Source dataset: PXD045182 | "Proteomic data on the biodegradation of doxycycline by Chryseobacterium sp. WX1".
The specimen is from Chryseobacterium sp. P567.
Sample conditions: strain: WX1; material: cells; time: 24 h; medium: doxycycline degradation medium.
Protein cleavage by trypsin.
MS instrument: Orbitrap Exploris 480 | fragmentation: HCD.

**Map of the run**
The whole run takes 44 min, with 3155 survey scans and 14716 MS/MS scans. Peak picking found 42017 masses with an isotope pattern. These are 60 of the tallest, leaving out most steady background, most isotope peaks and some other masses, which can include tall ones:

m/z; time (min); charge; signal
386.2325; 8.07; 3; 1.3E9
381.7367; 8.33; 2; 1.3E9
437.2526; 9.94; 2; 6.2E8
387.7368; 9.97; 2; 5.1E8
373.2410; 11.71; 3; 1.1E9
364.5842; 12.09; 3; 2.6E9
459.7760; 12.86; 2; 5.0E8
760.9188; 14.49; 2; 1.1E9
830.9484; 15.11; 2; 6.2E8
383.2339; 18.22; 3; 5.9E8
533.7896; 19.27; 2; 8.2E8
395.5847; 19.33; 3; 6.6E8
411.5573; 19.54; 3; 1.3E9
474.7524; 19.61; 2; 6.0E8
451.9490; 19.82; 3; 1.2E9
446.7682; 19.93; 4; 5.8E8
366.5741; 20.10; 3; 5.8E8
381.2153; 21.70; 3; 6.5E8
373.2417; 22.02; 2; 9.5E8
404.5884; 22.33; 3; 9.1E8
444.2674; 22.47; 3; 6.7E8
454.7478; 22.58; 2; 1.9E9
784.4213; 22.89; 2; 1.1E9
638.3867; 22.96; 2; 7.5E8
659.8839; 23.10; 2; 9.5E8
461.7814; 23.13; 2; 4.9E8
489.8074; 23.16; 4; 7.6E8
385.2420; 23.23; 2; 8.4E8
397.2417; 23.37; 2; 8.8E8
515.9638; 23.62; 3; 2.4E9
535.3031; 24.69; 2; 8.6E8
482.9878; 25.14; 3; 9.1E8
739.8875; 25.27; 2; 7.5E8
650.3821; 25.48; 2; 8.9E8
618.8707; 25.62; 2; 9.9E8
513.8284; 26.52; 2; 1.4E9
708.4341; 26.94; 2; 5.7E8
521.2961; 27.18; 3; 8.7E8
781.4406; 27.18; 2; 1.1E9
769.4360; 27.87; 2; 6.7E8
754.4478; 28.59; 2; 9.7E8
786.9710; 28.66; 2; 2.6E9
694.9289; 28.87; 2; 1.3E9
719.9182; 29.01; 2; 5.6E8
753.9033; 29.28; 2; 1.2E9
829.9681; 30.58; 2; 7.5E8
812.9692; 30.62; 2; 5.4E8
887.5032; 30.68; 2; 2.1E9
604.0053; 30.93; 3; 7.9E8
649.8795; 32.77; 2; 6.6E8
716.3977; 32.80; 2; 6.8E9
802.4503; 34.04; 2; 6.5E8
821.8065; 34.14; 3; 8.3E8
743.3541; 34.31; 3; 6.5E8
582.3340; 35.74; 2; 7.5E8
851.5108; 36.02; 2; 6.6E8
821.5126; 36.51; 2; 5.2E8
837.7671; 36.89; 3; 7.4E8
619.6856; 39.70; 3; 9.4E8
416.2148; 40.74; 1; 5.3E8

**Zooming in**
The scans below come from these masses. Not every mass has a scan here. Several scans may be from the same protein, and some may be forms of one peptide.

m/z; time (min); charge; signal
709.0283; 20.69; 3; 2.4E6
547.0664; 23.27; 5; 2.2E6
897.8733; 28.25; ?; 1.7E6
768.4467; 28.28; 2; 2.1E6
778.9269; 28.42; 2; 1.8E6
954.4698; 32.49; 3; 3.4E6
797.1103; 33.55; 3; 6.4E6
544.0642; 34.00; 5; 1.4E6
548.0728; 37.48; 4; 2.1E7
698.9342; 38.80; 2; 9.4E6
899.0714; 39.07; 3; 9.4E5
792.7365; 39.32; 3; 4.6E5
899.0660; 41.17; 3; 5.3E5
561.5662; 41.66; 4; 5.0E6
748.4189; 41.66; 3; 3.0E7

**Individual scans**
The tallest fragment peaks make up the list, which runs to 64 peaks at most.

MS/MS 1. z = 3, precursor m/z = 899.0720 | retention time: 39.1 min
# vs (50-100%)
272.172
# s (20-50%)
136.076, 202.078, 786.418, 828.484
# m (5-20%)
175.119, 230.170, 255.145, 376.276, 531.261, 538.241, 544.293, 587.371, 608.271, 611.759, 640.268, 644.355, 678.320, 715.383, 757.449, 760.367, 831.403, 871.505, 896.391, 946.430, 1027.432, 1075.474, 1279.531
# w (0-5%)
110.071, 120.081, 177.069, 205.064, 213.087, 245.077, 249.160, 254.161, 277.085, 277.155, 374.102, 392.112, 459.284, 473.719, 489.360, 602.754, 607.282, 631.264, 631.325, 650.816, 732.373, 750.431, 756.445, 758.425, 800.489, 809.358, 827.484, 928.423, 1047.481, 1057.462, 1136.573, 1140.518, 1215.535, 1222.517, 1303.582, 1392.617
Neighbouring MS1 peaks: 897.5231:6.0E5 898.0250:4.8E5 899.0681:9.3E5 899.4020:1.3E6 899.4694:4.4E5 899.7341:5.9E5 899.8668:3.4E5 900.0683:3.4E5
Peptide: [TMT6plex]-GQESEADEM[Oxidation]GLYLMSMAGYDPR [0.99]
Ion assignments: Imm-Y 136.076 | y1 175.119 | int M[Oxidation]G-28 177.069 | int M[Oxidation]G 205.064 | int DP 213.087 | tag ion 230.170 | int DE 245.077 | int LY-28 249.160 | y2-18 254.161 | y2-17 255.145 | y2 272.172 | int EM[Oxidation] 277.085 | int LY 277.155 | int DEM[Oxidation]-18 374.102 | int DEM[Oxidation] 392.112 | b3 544.293 | y5 607.282 | b4 631.325 | y6 678.320 | a5 732.373 | b5 760.367 | y7 809.358 | b6 831.403 | y8 896.391 | b7-18 928.423 | b7 946.430 | y9 1027.432 | a8 1047.481 | b8-18 1057.462 | b8 1075.474 | y10 1140.518 | b10-64 1215.535 | b9 1222.517 | b10 1279.531 | y11 1303.582 | b11 1392.617

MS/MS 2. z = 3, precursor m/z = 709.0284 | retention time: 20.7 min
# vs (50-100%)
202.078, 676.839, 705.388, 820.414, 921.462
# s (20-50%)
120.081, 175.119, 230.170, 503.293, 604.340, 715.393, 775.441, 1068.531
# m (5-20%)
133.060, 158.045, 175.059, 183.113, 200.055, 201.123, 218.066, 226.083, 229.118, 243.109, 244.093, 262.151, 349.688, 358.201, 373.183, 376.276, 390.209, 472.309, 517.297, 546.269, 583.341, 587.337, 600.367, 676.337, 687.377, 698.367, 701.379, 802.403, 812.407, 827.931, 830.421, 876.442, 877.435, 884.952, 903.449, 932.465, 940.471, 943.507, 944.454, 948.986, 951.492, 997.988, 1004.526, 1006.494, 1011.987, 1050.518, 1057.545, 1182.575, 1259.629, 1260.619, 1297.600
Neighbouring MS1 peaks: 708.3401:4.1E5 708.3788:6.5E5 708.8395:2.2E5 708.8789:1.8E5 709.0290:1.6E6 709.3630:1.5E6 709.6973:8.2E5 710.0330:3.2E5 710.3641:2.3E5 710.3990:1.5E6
Peptide: IDQNK[TMT6plex]DNFTDTTLQSR [0.99]
Ion assignments: Imm-F 120.081 | y1 175.119 | a2 201.123 | b2 229.118 | tag ion 230.170 | int QN 243.109 | int DQ 244.093 | y2 262.151 | y3-17 373.183 | y3 390.209 | int NK[TMT6plex] 472.309 | y4 503.293 | int NK[TMT6plex]D 587.337 | int QNK[TMT6plex] 600.367 | y5 604.340 | y6-18 687.377 | int NK[TMT6plex]DN 701.379 | y6 705.388 | int DQNK[TMT6plex] 715.393 | y7-18 802.403 | y7 820.414 | y12^2 827.931 | y13-17^2 876.442 | y13^2 884.952 | y8-18 903.449 | y8 921.462 | b14^2 932.465 | y14-17^2 940.471 | b6 943.507 | y14^2 948.986 | y15-17^2 997.988 | y15^2 1006.494 | y9-18 1050.518 | b7 1057.545 | y9 1068.531 | y10 1182.575 | y11 1297.600

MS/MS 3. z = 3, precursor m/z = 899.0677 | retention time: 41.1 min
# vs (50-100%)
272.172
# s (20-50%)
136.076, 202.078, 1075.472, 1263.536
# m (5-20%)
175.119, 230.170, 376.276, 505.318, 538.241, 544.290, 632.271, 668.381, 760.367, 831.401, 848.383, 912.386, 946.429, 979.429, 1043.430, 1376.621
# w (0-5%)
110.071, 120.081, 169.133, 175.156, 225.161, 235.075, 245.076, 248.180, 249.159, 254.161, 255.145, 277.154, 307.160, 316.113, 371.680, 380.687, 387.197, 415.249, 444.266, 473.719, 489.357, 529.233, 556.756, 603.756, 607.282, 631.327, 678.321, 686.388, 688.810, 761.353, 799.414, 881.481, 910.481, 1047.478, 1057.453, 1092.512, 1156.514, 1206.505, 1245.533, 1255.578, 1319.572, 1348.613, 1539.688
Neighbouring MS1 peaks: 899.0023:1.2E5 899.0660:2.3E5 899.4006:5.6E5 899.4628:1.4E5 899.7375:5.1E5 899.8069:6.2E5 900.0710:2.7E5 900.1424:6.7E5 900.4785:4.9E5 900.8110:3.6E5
The same precursor as scan 1, but 2 min later. A modification may sit on another residue here, which would move the fragments between the two sites. Recurring here: scan 1's b5, b6, b7, b8, y1, y2, y5 and y6.
Peptide: [TMT6plex]-GQESEADEMGLYLMSM[Oxidation]AGYDPR [0.95]
Ion assignments: Imm-Y 136.076 | y1 175.119 | tag ion 230.170 | int SM[Oxidation] 235.075 | int DE 245.076 | int LY-28 249.159 | y2-18 254.161 | y2-17 255.145 | y2 272.172 | int LY 277.154 | int EAD 316.113 | y3 387.197 | b2 415.249 | b3 544.290 | y5 607.282 | b4 631.327 | y6 678.321 | b5 760.367 | y7-64 761.353 | b6 831.401 | y8 912.386 | b7 946.429 | y9-64 979.429 | y9 1043.430 | a8 1047.478 | b8-18 1057.453 | b8 1075.472 | y10-64 1092.512 | y10 1156.514 | b9 1206.505 | b10-18 1245.533 | y11-64 1255.578 | b10 1263.536 | y11 1319.572 | b11 1376.621 | b12 1539.688

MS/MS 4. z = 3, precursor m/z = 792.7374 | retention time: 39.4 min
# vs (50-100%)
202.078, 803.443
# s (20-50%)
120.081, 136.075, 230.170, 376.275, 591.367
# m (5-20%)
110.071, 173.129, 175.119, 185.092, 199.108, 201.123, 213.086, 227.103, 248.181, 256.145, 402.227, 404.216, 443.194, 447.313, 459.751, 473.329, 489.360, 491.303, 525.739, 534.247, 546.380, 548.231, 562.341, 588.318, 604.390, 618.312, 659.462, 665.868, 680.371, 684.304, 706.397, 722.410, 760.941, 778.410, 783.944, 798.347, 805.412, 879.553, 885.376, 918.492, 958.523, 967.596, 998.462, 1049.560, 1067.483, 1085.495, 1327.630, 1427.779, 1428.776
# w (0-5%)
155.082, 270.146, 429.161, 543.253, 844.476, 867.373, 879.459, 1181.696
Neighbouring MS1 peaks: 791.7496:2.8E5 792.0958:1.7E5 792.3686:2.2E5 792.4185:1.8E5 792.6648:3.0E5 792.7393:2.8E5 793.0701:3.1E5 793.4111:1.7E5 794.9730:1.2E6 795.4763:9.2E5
Peptide: [TMT6plex]-VQNSM[Oxidation]IMFMGLTSEDAK[TMT6plex] [0.80]
Ion assignments: Imm-F 120.081 | tag ion 230.170 | y1 376.275 | y2 447.313 | y3 562.341 | y5 778.410 | b5 805.412 | y6 879.459 | b6 918.492 | y8 1049.560 | b9 1327.630

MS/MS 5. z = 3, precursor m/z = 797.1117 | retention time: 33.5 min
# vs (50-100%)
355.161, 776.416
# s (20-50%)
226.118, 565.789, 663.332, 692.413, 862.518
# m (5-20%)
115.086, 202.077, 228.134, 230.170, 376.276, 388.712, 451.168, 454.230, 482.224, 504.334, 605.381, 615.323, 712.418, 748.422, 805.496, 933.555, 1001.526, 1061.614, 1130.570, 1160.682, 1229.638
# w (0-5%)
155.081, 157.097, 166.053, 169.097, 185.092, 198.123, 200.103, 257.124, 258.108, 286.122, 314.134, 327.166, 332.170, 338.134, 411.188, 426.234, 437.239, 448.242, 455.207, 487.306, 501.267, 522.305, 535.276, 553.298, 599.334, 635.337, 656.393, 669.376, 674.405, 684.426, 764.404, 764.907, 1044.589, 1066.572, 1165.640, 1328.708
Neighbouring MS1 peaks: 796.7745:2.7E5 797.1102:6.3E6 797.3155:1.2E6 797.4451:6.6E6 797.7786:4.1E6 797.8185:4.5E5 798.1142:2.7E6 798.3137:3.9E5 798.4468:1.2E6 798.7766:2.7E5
Peptide: [TMT6plex]-AM[Oxidation]SQLPQEVVQAGISTQK[TMT6plex] [0.99]
Ion assignments: int PQ-28 198.123 | int QA 200.103 | int PQ 226.118 | int VQ 228.134 | tag ion 230.170 | int QAG 257.124 | int QE 258.108 | int PQE 355.161 | y1 376.276 | int SQLP 426.234 | b2 448.242 | int PQEV 454.230 | y2-17 487.306 | y2 504.334 | y8-18^2 522.305 | b3 535.276 | int PQEVV 553.298 | b4-64 599.334 | y3 605.381 | a4 635.337 | b4 663.332 | y4-18 674.405 | y4 692.413 | b5-64 712.418 | a5 748.422 | b5 776.416 | y5 805.496 | y6 862.518 | y7 933.555 | b7 1001.526 | y8-17 1044.589 | y8 1061.614 | b8-64 1066.572 | b8 1130.570 | y9 1160.682 | b9-64 1165.640 | b9 1229.638 | b10 1328.708

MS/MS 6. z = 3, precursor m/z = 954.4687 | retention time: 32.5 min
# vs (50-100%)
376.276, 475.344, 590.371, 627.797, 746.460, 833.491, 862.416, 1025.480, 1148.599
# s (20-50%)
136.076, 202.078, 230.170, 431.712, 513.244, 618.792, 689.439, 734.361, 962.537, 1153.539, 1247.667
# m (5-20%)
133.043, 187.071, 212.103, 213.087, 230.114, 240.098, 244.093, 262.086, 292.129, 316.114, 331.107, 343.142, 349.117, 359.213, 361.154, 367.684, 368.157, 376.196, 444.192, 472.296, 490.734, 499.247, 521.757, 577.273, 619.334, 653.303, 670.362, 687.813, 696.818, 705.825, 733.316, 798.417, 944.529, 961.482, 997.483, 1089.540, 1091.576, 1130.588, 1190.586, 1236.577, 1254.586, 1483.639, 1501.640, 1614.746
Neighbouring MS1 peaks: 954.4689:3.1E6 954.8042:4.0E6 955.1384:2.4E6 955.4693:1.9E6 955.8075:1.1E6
Peptide: [TMT6plex]-ELM[Oxidation]DQYQTC[Carbamidomethyl]SLVGEESGVDVK[TMT6plex] [0.99]
Ion assignments: Imm-C(cam) 133.043 | Imm-Y 136.076 | int GE 187.071 | int QT-18 212.103 | int QT 230.114 | tag ion 230.170 | int DQ 244.093 | int TC[Carbamidomethyl] 262.086 | int QY 292.129 | int GEE 316.114 | int TC[Carbamidomethyl]S-18 331.107 | int C[Carbamidomethyl]SL-18 343.142 | int TC[Carbamidomethyl]S 349.117 | b1 359.213 | int C[Carbamidomethyl]SL 361.154 | y1 376.276 | b2 472.296 | y2 475.344 | y3 590.371 | b3 619.334 | b4-64 670.362 | y4 689.439 | b4 734.361 | y5 746.460 | b5-64 798.417 | y6 833.491 | b5 862.416 | y7-18 944.529 | b6-64 961.482 | y7 962.537 | a6 997.483 | b6 1025.480 | b7-64 1089.540 | y8 1091.576 | y9-18 1130.588 | y9 1148.599 | b7 1153.539 | b8-64 1190.586 | b8-18 1236.577 | y10 1247.667 | b8 1254.586 | b10-18 1483.639 | b10 1501.640 | b11 1614.746

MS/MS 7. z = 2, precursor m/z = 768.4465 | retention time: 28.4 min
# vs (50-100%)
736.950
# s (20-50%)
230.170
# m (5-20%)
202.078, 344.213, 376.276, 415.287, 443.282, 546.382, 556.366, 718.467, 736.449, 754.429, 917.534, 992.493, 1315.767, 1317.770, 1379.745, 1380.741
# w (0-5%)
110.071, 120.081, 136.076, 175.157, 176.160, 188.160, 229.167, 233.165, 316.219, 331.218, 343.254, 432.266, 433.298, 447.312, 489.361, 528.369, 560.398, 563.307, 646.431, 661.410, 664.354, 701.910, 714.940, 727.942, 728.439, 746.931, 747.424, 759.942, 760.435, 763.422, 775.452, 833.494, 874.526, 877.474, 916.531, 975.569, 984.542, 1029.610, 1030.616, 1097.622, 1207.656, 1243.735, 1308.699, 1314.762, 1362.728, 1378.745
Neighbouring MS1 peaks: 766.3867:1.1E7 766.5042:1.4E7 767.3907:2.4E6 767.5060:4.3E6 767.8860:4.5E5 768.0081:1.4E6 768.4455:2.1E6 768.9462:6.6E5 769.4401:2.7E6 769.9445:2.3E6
Peptide: [TMT6plex]-NVLM[Oxidation]DGTAIK[TMT6plex] [0.99]
Ion assignments: tag ion 230.170 | a1 316.219 | b1 344.213 | y1 376.276 | a2 415.287 | b2 443.282 | y2 489.361 | a3 528.369 | b3 556.366 | y3 560.398 | y5 718.467 | parent-64^2 736.449 | b5-64 754.429 | y6 833.494 | y7-64 916.531 | y8-64 1029.610
Probably mixed in: [TMT6plex]-TTMTVNDLGK[TMT6plex] (2+, m/z 769.44): b2 432.266 | y2 433.298 | y3 546.382 | b3 563.307 | y4 661.410 | b4 664.354 | b5 763.422 | y5 775.452 | y6 874.526 | y7 975.569 | b7 992.493 | y9 1207.656

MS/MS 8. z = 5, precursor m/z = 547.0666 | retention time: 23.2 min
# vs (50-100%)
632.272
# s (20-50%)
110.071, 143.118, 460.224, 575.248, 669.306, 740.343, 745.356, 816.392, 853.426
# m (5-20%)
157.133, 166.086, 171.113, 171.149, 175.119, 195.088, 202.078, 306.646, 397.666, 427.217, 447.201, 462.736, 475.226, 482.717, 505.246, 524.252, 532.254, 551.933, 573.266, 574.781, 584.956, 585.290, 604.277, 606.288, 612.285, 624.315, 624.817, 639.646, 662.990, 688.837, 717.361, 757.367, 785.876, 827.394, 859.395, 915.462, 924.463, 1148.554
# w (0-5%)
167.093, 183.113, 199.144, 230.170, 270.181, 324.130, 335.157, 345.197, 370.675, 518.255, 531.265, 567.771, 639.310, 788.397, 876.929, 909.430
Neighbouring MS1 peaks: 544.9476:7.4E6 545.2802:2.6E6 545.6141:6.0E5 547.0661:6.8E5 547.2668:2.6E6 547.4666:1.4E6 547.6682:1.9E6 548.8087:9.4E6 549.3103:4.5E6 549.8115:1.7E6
Peptide: [TMT6plex]-DDN[Deamidated]GLAVVM[Oxidation]GHEVSHALAGHGNER [0.99]
Ion assignments: Imm-H 110.071 | int GL-28 143.118 | int GH-28 167.093 | int GL 171.113 | int VV-28 171.149 | y1 175.119 | int GH 195.088 | int VV 199.144 | tag ion 230.170 | int AVV 270.181 | y5^2 306.646 | int GHE 324.130 | y6^2 335.157 | b1 345.197 | y7^2 370.675 | y8^2 427.217 | b2 460.224 | y9^2 462.736 | y4 475.226 | y14^3 505.246 | y15^3 524.252 | y10^2 531.265 | y16^3 573.266 | y11^2 574.781 | b3 575.248 | a4 604.277 | y17^3 606.288 | y5 612.285 | y12^2 624.315 | y12^2+i 624.817 | b4 632.272 | y18^3 639.310 | y18^3+i 639.646 | y19^3 662.990 | y6 669.306 | y13^2 688.837 | a5 717.361 | y7 740.343 | b5 745.356 | y14^2 757.367 | y15^2 785.876 | a6 788.397 | b6 816.392 | y16-64^2 827.394 | y8 853.426 | y16^2 859.395 | b7 915.462 | y9 924.463 | y11 1148.554

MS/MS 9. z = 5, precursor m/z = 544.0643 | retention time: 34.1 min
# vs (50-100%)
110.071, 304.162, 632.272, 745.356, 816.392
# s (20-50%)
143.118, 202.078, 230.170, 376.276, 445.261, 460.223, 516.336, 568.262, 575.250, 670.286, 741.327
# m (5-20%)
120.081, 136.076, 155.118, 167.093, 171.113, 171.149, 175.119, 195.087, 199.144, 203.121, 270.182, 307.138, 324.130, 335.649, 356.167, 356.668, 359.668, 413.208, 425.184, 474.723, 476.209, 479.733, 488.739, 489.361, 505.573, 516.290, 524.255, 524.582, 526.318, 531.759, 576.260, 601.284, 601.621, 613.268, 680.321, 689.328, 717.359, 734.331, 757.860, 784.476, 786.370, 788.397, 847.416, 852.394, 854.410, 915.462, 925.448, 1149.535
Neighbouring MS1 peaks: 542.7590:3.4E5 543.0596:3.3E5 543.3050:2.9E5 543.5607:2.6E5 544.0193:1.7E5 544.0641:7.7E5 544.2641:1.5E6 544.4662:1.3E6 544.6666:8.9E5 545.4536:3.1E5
Against scan 8, this peptide measures about 15.01 Da lighter. Shared peaks include scan 8's b2, b3, b4, b5, b6, b7 and y1. Shifted by that mass, divided by the ion's charge: scan 8's y16^3 to 568.262, y17^3 to 601.284.
Peptide: [TMT6plex]-DDN[Deamidated]GLAVVMGHEVSHALAGHGN[Deamidated]ER [0.99]
Ion assignments: Imm-H 110.071 | int GL-28 143.118 | int GH-28 167.093 | int GL 171.113 | int VV-28 171.149 | y1 175.119 | int GH 195.087 | int VV 199.144 | tag ion 230.170 | int AVV 270.182 | y2 304.162 | y5^2 307.138 | int GHE 324.130 | y6^2 335.649 | b2 460.223 | y4 476.209 | y14^3 505.573 | y15^3 524.582 | y10^2 531.759 | y16^3 568.262 | b3 575.250 | y17^3 601.284 | y17^3+i 601.621 | y5 613.268 | b4 632.272 | y6 670.286 | y13-18^2 680.321 | y13^2 689.328 | a5 717.359 | y7 741.327 | b5 745.356 | y14^2 757.860 | y15^2 786.370 | a6 788.397 | b6 816.392 | y8 854.410 | b7 915.462 | y9 925.448 | y11 1149.535

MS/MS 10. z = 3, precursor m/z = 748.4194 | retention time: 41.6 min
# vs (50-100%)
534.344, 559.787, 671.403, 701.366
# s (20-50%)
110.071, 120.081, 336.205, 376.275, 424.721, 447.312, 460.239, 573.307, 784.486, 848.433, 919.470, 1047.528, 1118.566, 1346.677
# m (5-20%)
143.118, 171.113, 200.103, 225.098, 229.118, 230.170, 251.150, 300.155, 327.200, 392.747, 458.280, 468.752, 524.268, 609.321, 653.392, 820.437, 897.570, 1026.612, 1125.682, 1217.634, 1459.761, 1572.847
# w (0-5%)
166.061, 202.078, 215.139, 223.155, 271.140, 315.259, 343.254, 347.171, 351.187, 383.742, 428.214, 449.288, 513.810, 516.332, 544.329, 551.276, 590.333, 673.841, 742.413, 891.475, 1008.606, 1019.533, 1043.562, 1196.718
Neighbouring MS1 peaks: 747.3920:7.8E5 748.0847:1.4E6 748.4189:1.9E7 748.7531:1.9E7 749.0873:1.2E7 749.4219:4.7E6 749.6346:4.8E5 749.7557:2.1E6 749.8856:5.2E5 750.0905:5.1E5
Peptide: [TMT6plex]-IDDQFAQAVEIIHSAK[TMT6plex] [0.99]
Ion assignments: Imm-H 110.071 | Imm-F 120.081 | int AV-28 143.118 | int AV 171.113 | int AQ 200.103 | int IH-28 223.155 | int HS 225.098 | int VE 229.118 | tag ion 230.170 | int IH 251.150 | int AQA 271.140 | int AVE 300.155 | a1 315.259 | y4-18^2 327.200 | y4^2 336.205 | b1 343.254 | int QFA 347.171 | y1 376.275 | y5-18^2 383.742 | y5^2 392.747 | int QAVE 428.214 | y2 447.312 | y6^2 449.288 | b2 458.280 | y7^2 513.810 | y3-18 516.332 | y3 534.344 | b3 573.307 | y4-18 653.392 | y4 671.403 | b4 701.366 | parent-18^3 742.413 | y5 784.486 | a5 820.437 | b5 848.433 | a6 891.475 | y6 897.570 | b6 919.470 | y7-18 1008.606 | a7 1019.533 | y7 1026.612 | b7 1047.528 | b8 1118.566 | y8 1125.682 | y9 1196.718 | b9 1217.634 | b10 1346.677 | b11 1459.761 | b12 1572.847

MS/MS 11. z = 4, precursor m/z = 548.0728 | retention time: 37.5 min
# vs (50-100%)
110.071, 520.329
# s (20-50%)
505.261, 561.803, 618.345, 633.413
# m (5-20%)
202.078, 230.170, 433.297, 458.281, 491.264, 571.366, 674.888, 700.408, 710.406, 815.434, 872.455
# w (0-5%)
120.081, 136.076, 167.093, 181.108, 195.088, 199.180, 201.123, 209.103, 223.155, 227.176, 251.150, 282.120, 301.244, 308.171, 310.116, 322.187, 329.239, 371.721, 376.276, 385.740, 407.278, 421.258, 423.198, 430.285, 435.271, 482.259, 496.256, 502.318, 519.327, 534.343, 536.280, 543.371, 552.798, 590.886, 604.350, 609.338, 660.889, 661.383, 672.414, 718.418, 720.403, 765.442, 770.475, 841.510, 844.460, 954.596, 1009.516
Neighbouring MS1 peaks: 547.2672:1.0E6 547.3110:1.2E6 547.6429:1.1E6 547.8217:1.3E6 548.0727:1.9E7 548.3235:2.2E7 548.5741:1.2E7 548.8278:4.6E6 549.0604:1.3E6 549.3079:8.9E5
Peptide: [TMT6plex]-VELEN[Deamidated]GHILIAHISGK[TMT6plex] [0.99]
Ion assignments: Imm-H 110.071 | int GH-28 167.093 | int AH-28 181.108 | int GH 195.088 | int IL-28 199.180 | int IS 201.123 | int AH 209.103 | int HI-28 223.155 | int IL 227.176 | tag ion 230.170 | int HI 251.150 | a1 301.244 | int GHI 308.171 | int N[Deamidated]GH 310.116 | int IAH 322.187 | b1 329.239 | y1 376.276 | y5^2 385.740 | y6^2 421.258 | int N[Deamidated]GHI 423.198 | a2 430.285 | y2 433.297 | int LIAH 435.271 | b2 458.281 | b7-18^2 496.256 | y3-18 502.318 | b7^2 505.261 | y3 520.329 | y8^2 534.343 | a3 543.371 | b8-18^2 552.798 | b8^2 561.803 | b3 571.366 | y9^2 590.886 | b9-18^2 609.338 | b9^2 618.345 | y4 633.413 | a4 672.414 | b10^2 674.888 | b4 700.408 | b11^2 710.406 | y5 770.475 | b5 815.434 | y6 841.510 | a6 844.460 | b6 872.455 | y7 954.596 | b7 1009.516

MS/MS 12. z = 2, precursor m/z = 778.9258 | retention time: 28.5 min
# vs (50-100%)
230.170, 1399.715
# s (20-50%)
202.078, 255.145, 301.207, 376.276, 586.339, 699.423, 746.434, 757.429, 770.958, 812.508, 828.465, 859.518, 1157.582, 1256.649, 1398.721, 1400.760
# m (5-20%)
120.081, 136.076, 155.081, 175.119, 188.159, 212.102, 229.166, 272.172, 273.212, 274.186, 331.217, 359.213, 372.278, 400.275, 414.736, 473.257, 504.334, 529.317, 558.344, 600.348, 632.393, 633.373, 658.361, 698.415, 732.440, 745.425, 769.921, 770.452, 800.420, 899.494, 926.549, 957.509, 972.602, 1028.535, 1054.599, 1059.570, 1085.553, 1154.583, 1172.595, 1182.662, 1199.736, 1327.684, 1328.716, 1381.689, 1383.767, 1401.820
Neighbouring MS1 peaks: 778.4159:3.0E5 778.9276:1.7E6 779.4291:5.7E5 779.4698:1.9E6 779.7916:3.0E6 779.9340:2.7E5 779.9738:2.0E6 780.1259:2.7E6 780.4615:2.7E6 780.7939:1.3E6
Peptide: [TMT6plex]-AVEEVAQ[Deamidated]QSLPR [0.99]
Ion assignments: y1 175.119 | tag ion 230.170 | y2-17 255.145 | y2 272.172 | a1 273.212 | b1 301.207 | a2 372.278 | b2 400.275 | b3 529.317 | y5 600.348 | b4 658.361 | b5 757.429 | parent-18^2 769.921 | y7 800.420 | b6 828.465 | y8 899.494 | b7 957.509 | y9 1028.535 | b9-18 1154.583 | y10 1157.582 | b9 1172.595 | y11 1256.649

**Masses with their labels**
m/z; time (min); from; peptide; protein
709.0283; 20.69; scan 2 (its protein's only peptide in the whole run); IDQNK[TMT6plex]DNFTDTTLQSR; TonB-dependent receptor (A0AAD0Z3Y7) (rests on one peptide)
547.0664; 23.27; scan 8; [TMT6plex]-DDN[Deamidated]GLAVVM[Oxidation]GHEVSHALAGHGNER; M48 family peptidase (A0A411DP76)
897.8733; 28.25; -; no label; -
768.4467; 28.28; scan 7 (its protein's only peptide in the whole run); [TMT6plex]-NVLM[Oxidation]DGTAIK[TMT6plex]; DoxX family protein (A0A411DQI3) (rests on one peptide)
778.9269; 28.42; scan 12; [TMT6plex]-AVEEVAQ[Deamidated]QSLPR; Efflux RND transporter permease subunit (A0A411DK92)
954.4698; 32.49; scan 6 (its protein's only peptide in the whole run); [TMT6plex]-ELM[Oxidation]DQYQTC[Carbamidomethyl]SLVGEESGVDVK[TMT6plex]; accA (rests on one peptide)
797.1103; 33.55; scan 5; [TMT6plex]-AM[Oxidation]SQLPQEVVQAGISTQK[TMT6plex]; Efflux RND transporter permease subunit (A0A411DK92)
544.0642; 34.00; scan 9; [TMT6plex]-DDN[Deamidated]GLAVVMGHEVSHALAGHGN[Deamidated]ER; M48 family peptidase (A0A411DP76)
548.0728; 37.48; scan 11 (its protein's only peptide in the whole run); [TMT6plex]-VELEN[Deamidated]GHILIAHISGK[TMT6plex]; infA (rests on one peptide)
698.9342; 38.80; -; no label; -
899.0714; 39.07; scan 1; [TMT6plex]-GQESEADEM[Oxidation]GLYLMSMAGYDPR; M48 family peptidase (A0A411DP76)
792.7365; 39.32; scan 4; [TMT6plex]-VQNSM[Oxidation]IMFMGLTSEDAK[TMT6plex] (uncertain); Efflux RND transporter permease subunit (A0A411DK92), if the peptide is right
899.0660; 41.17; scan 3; [TMT6plex]-GQESEADEMGLYLMSM[Oxidation]AGYDPR; M48 family peptidase (A0A411DP76)
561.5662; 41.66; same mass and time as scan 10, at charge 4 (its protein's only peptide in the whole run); [TMT6plex]-IDDQFAQAVEIIHSAK[TMT6plex]; KpsF/GutQ family sugar-phosphate isomerase (A0AAD0YU15) (rests on one peptide)
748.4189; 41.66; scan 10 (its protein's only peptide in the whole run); [TMT6plex]-IDDQFAQAVEIIHSAK[TMT6plex]; KpsF/GutQ family sugar-phosphate isomerase (A0AAD0YU15) (rests on one peptide)

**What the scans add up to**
- Scans 1, 3, 8 and 9: 2 peptides of M48 family peptidase (EU348_13420, A0A411DP76, Chryseobacterium indologenes). These scans cover residues 126-149 and 194-215 of its 268 residues.
- Scans 5 and 12: 2 peptides of Efflux RND transporter permease subunit (EU348_06050, A0A411DK92, Chryseobacterium indologenes). These scans cover residues 114-131 and 845-856 of its 1060 residues. Scan 4 may belong here too.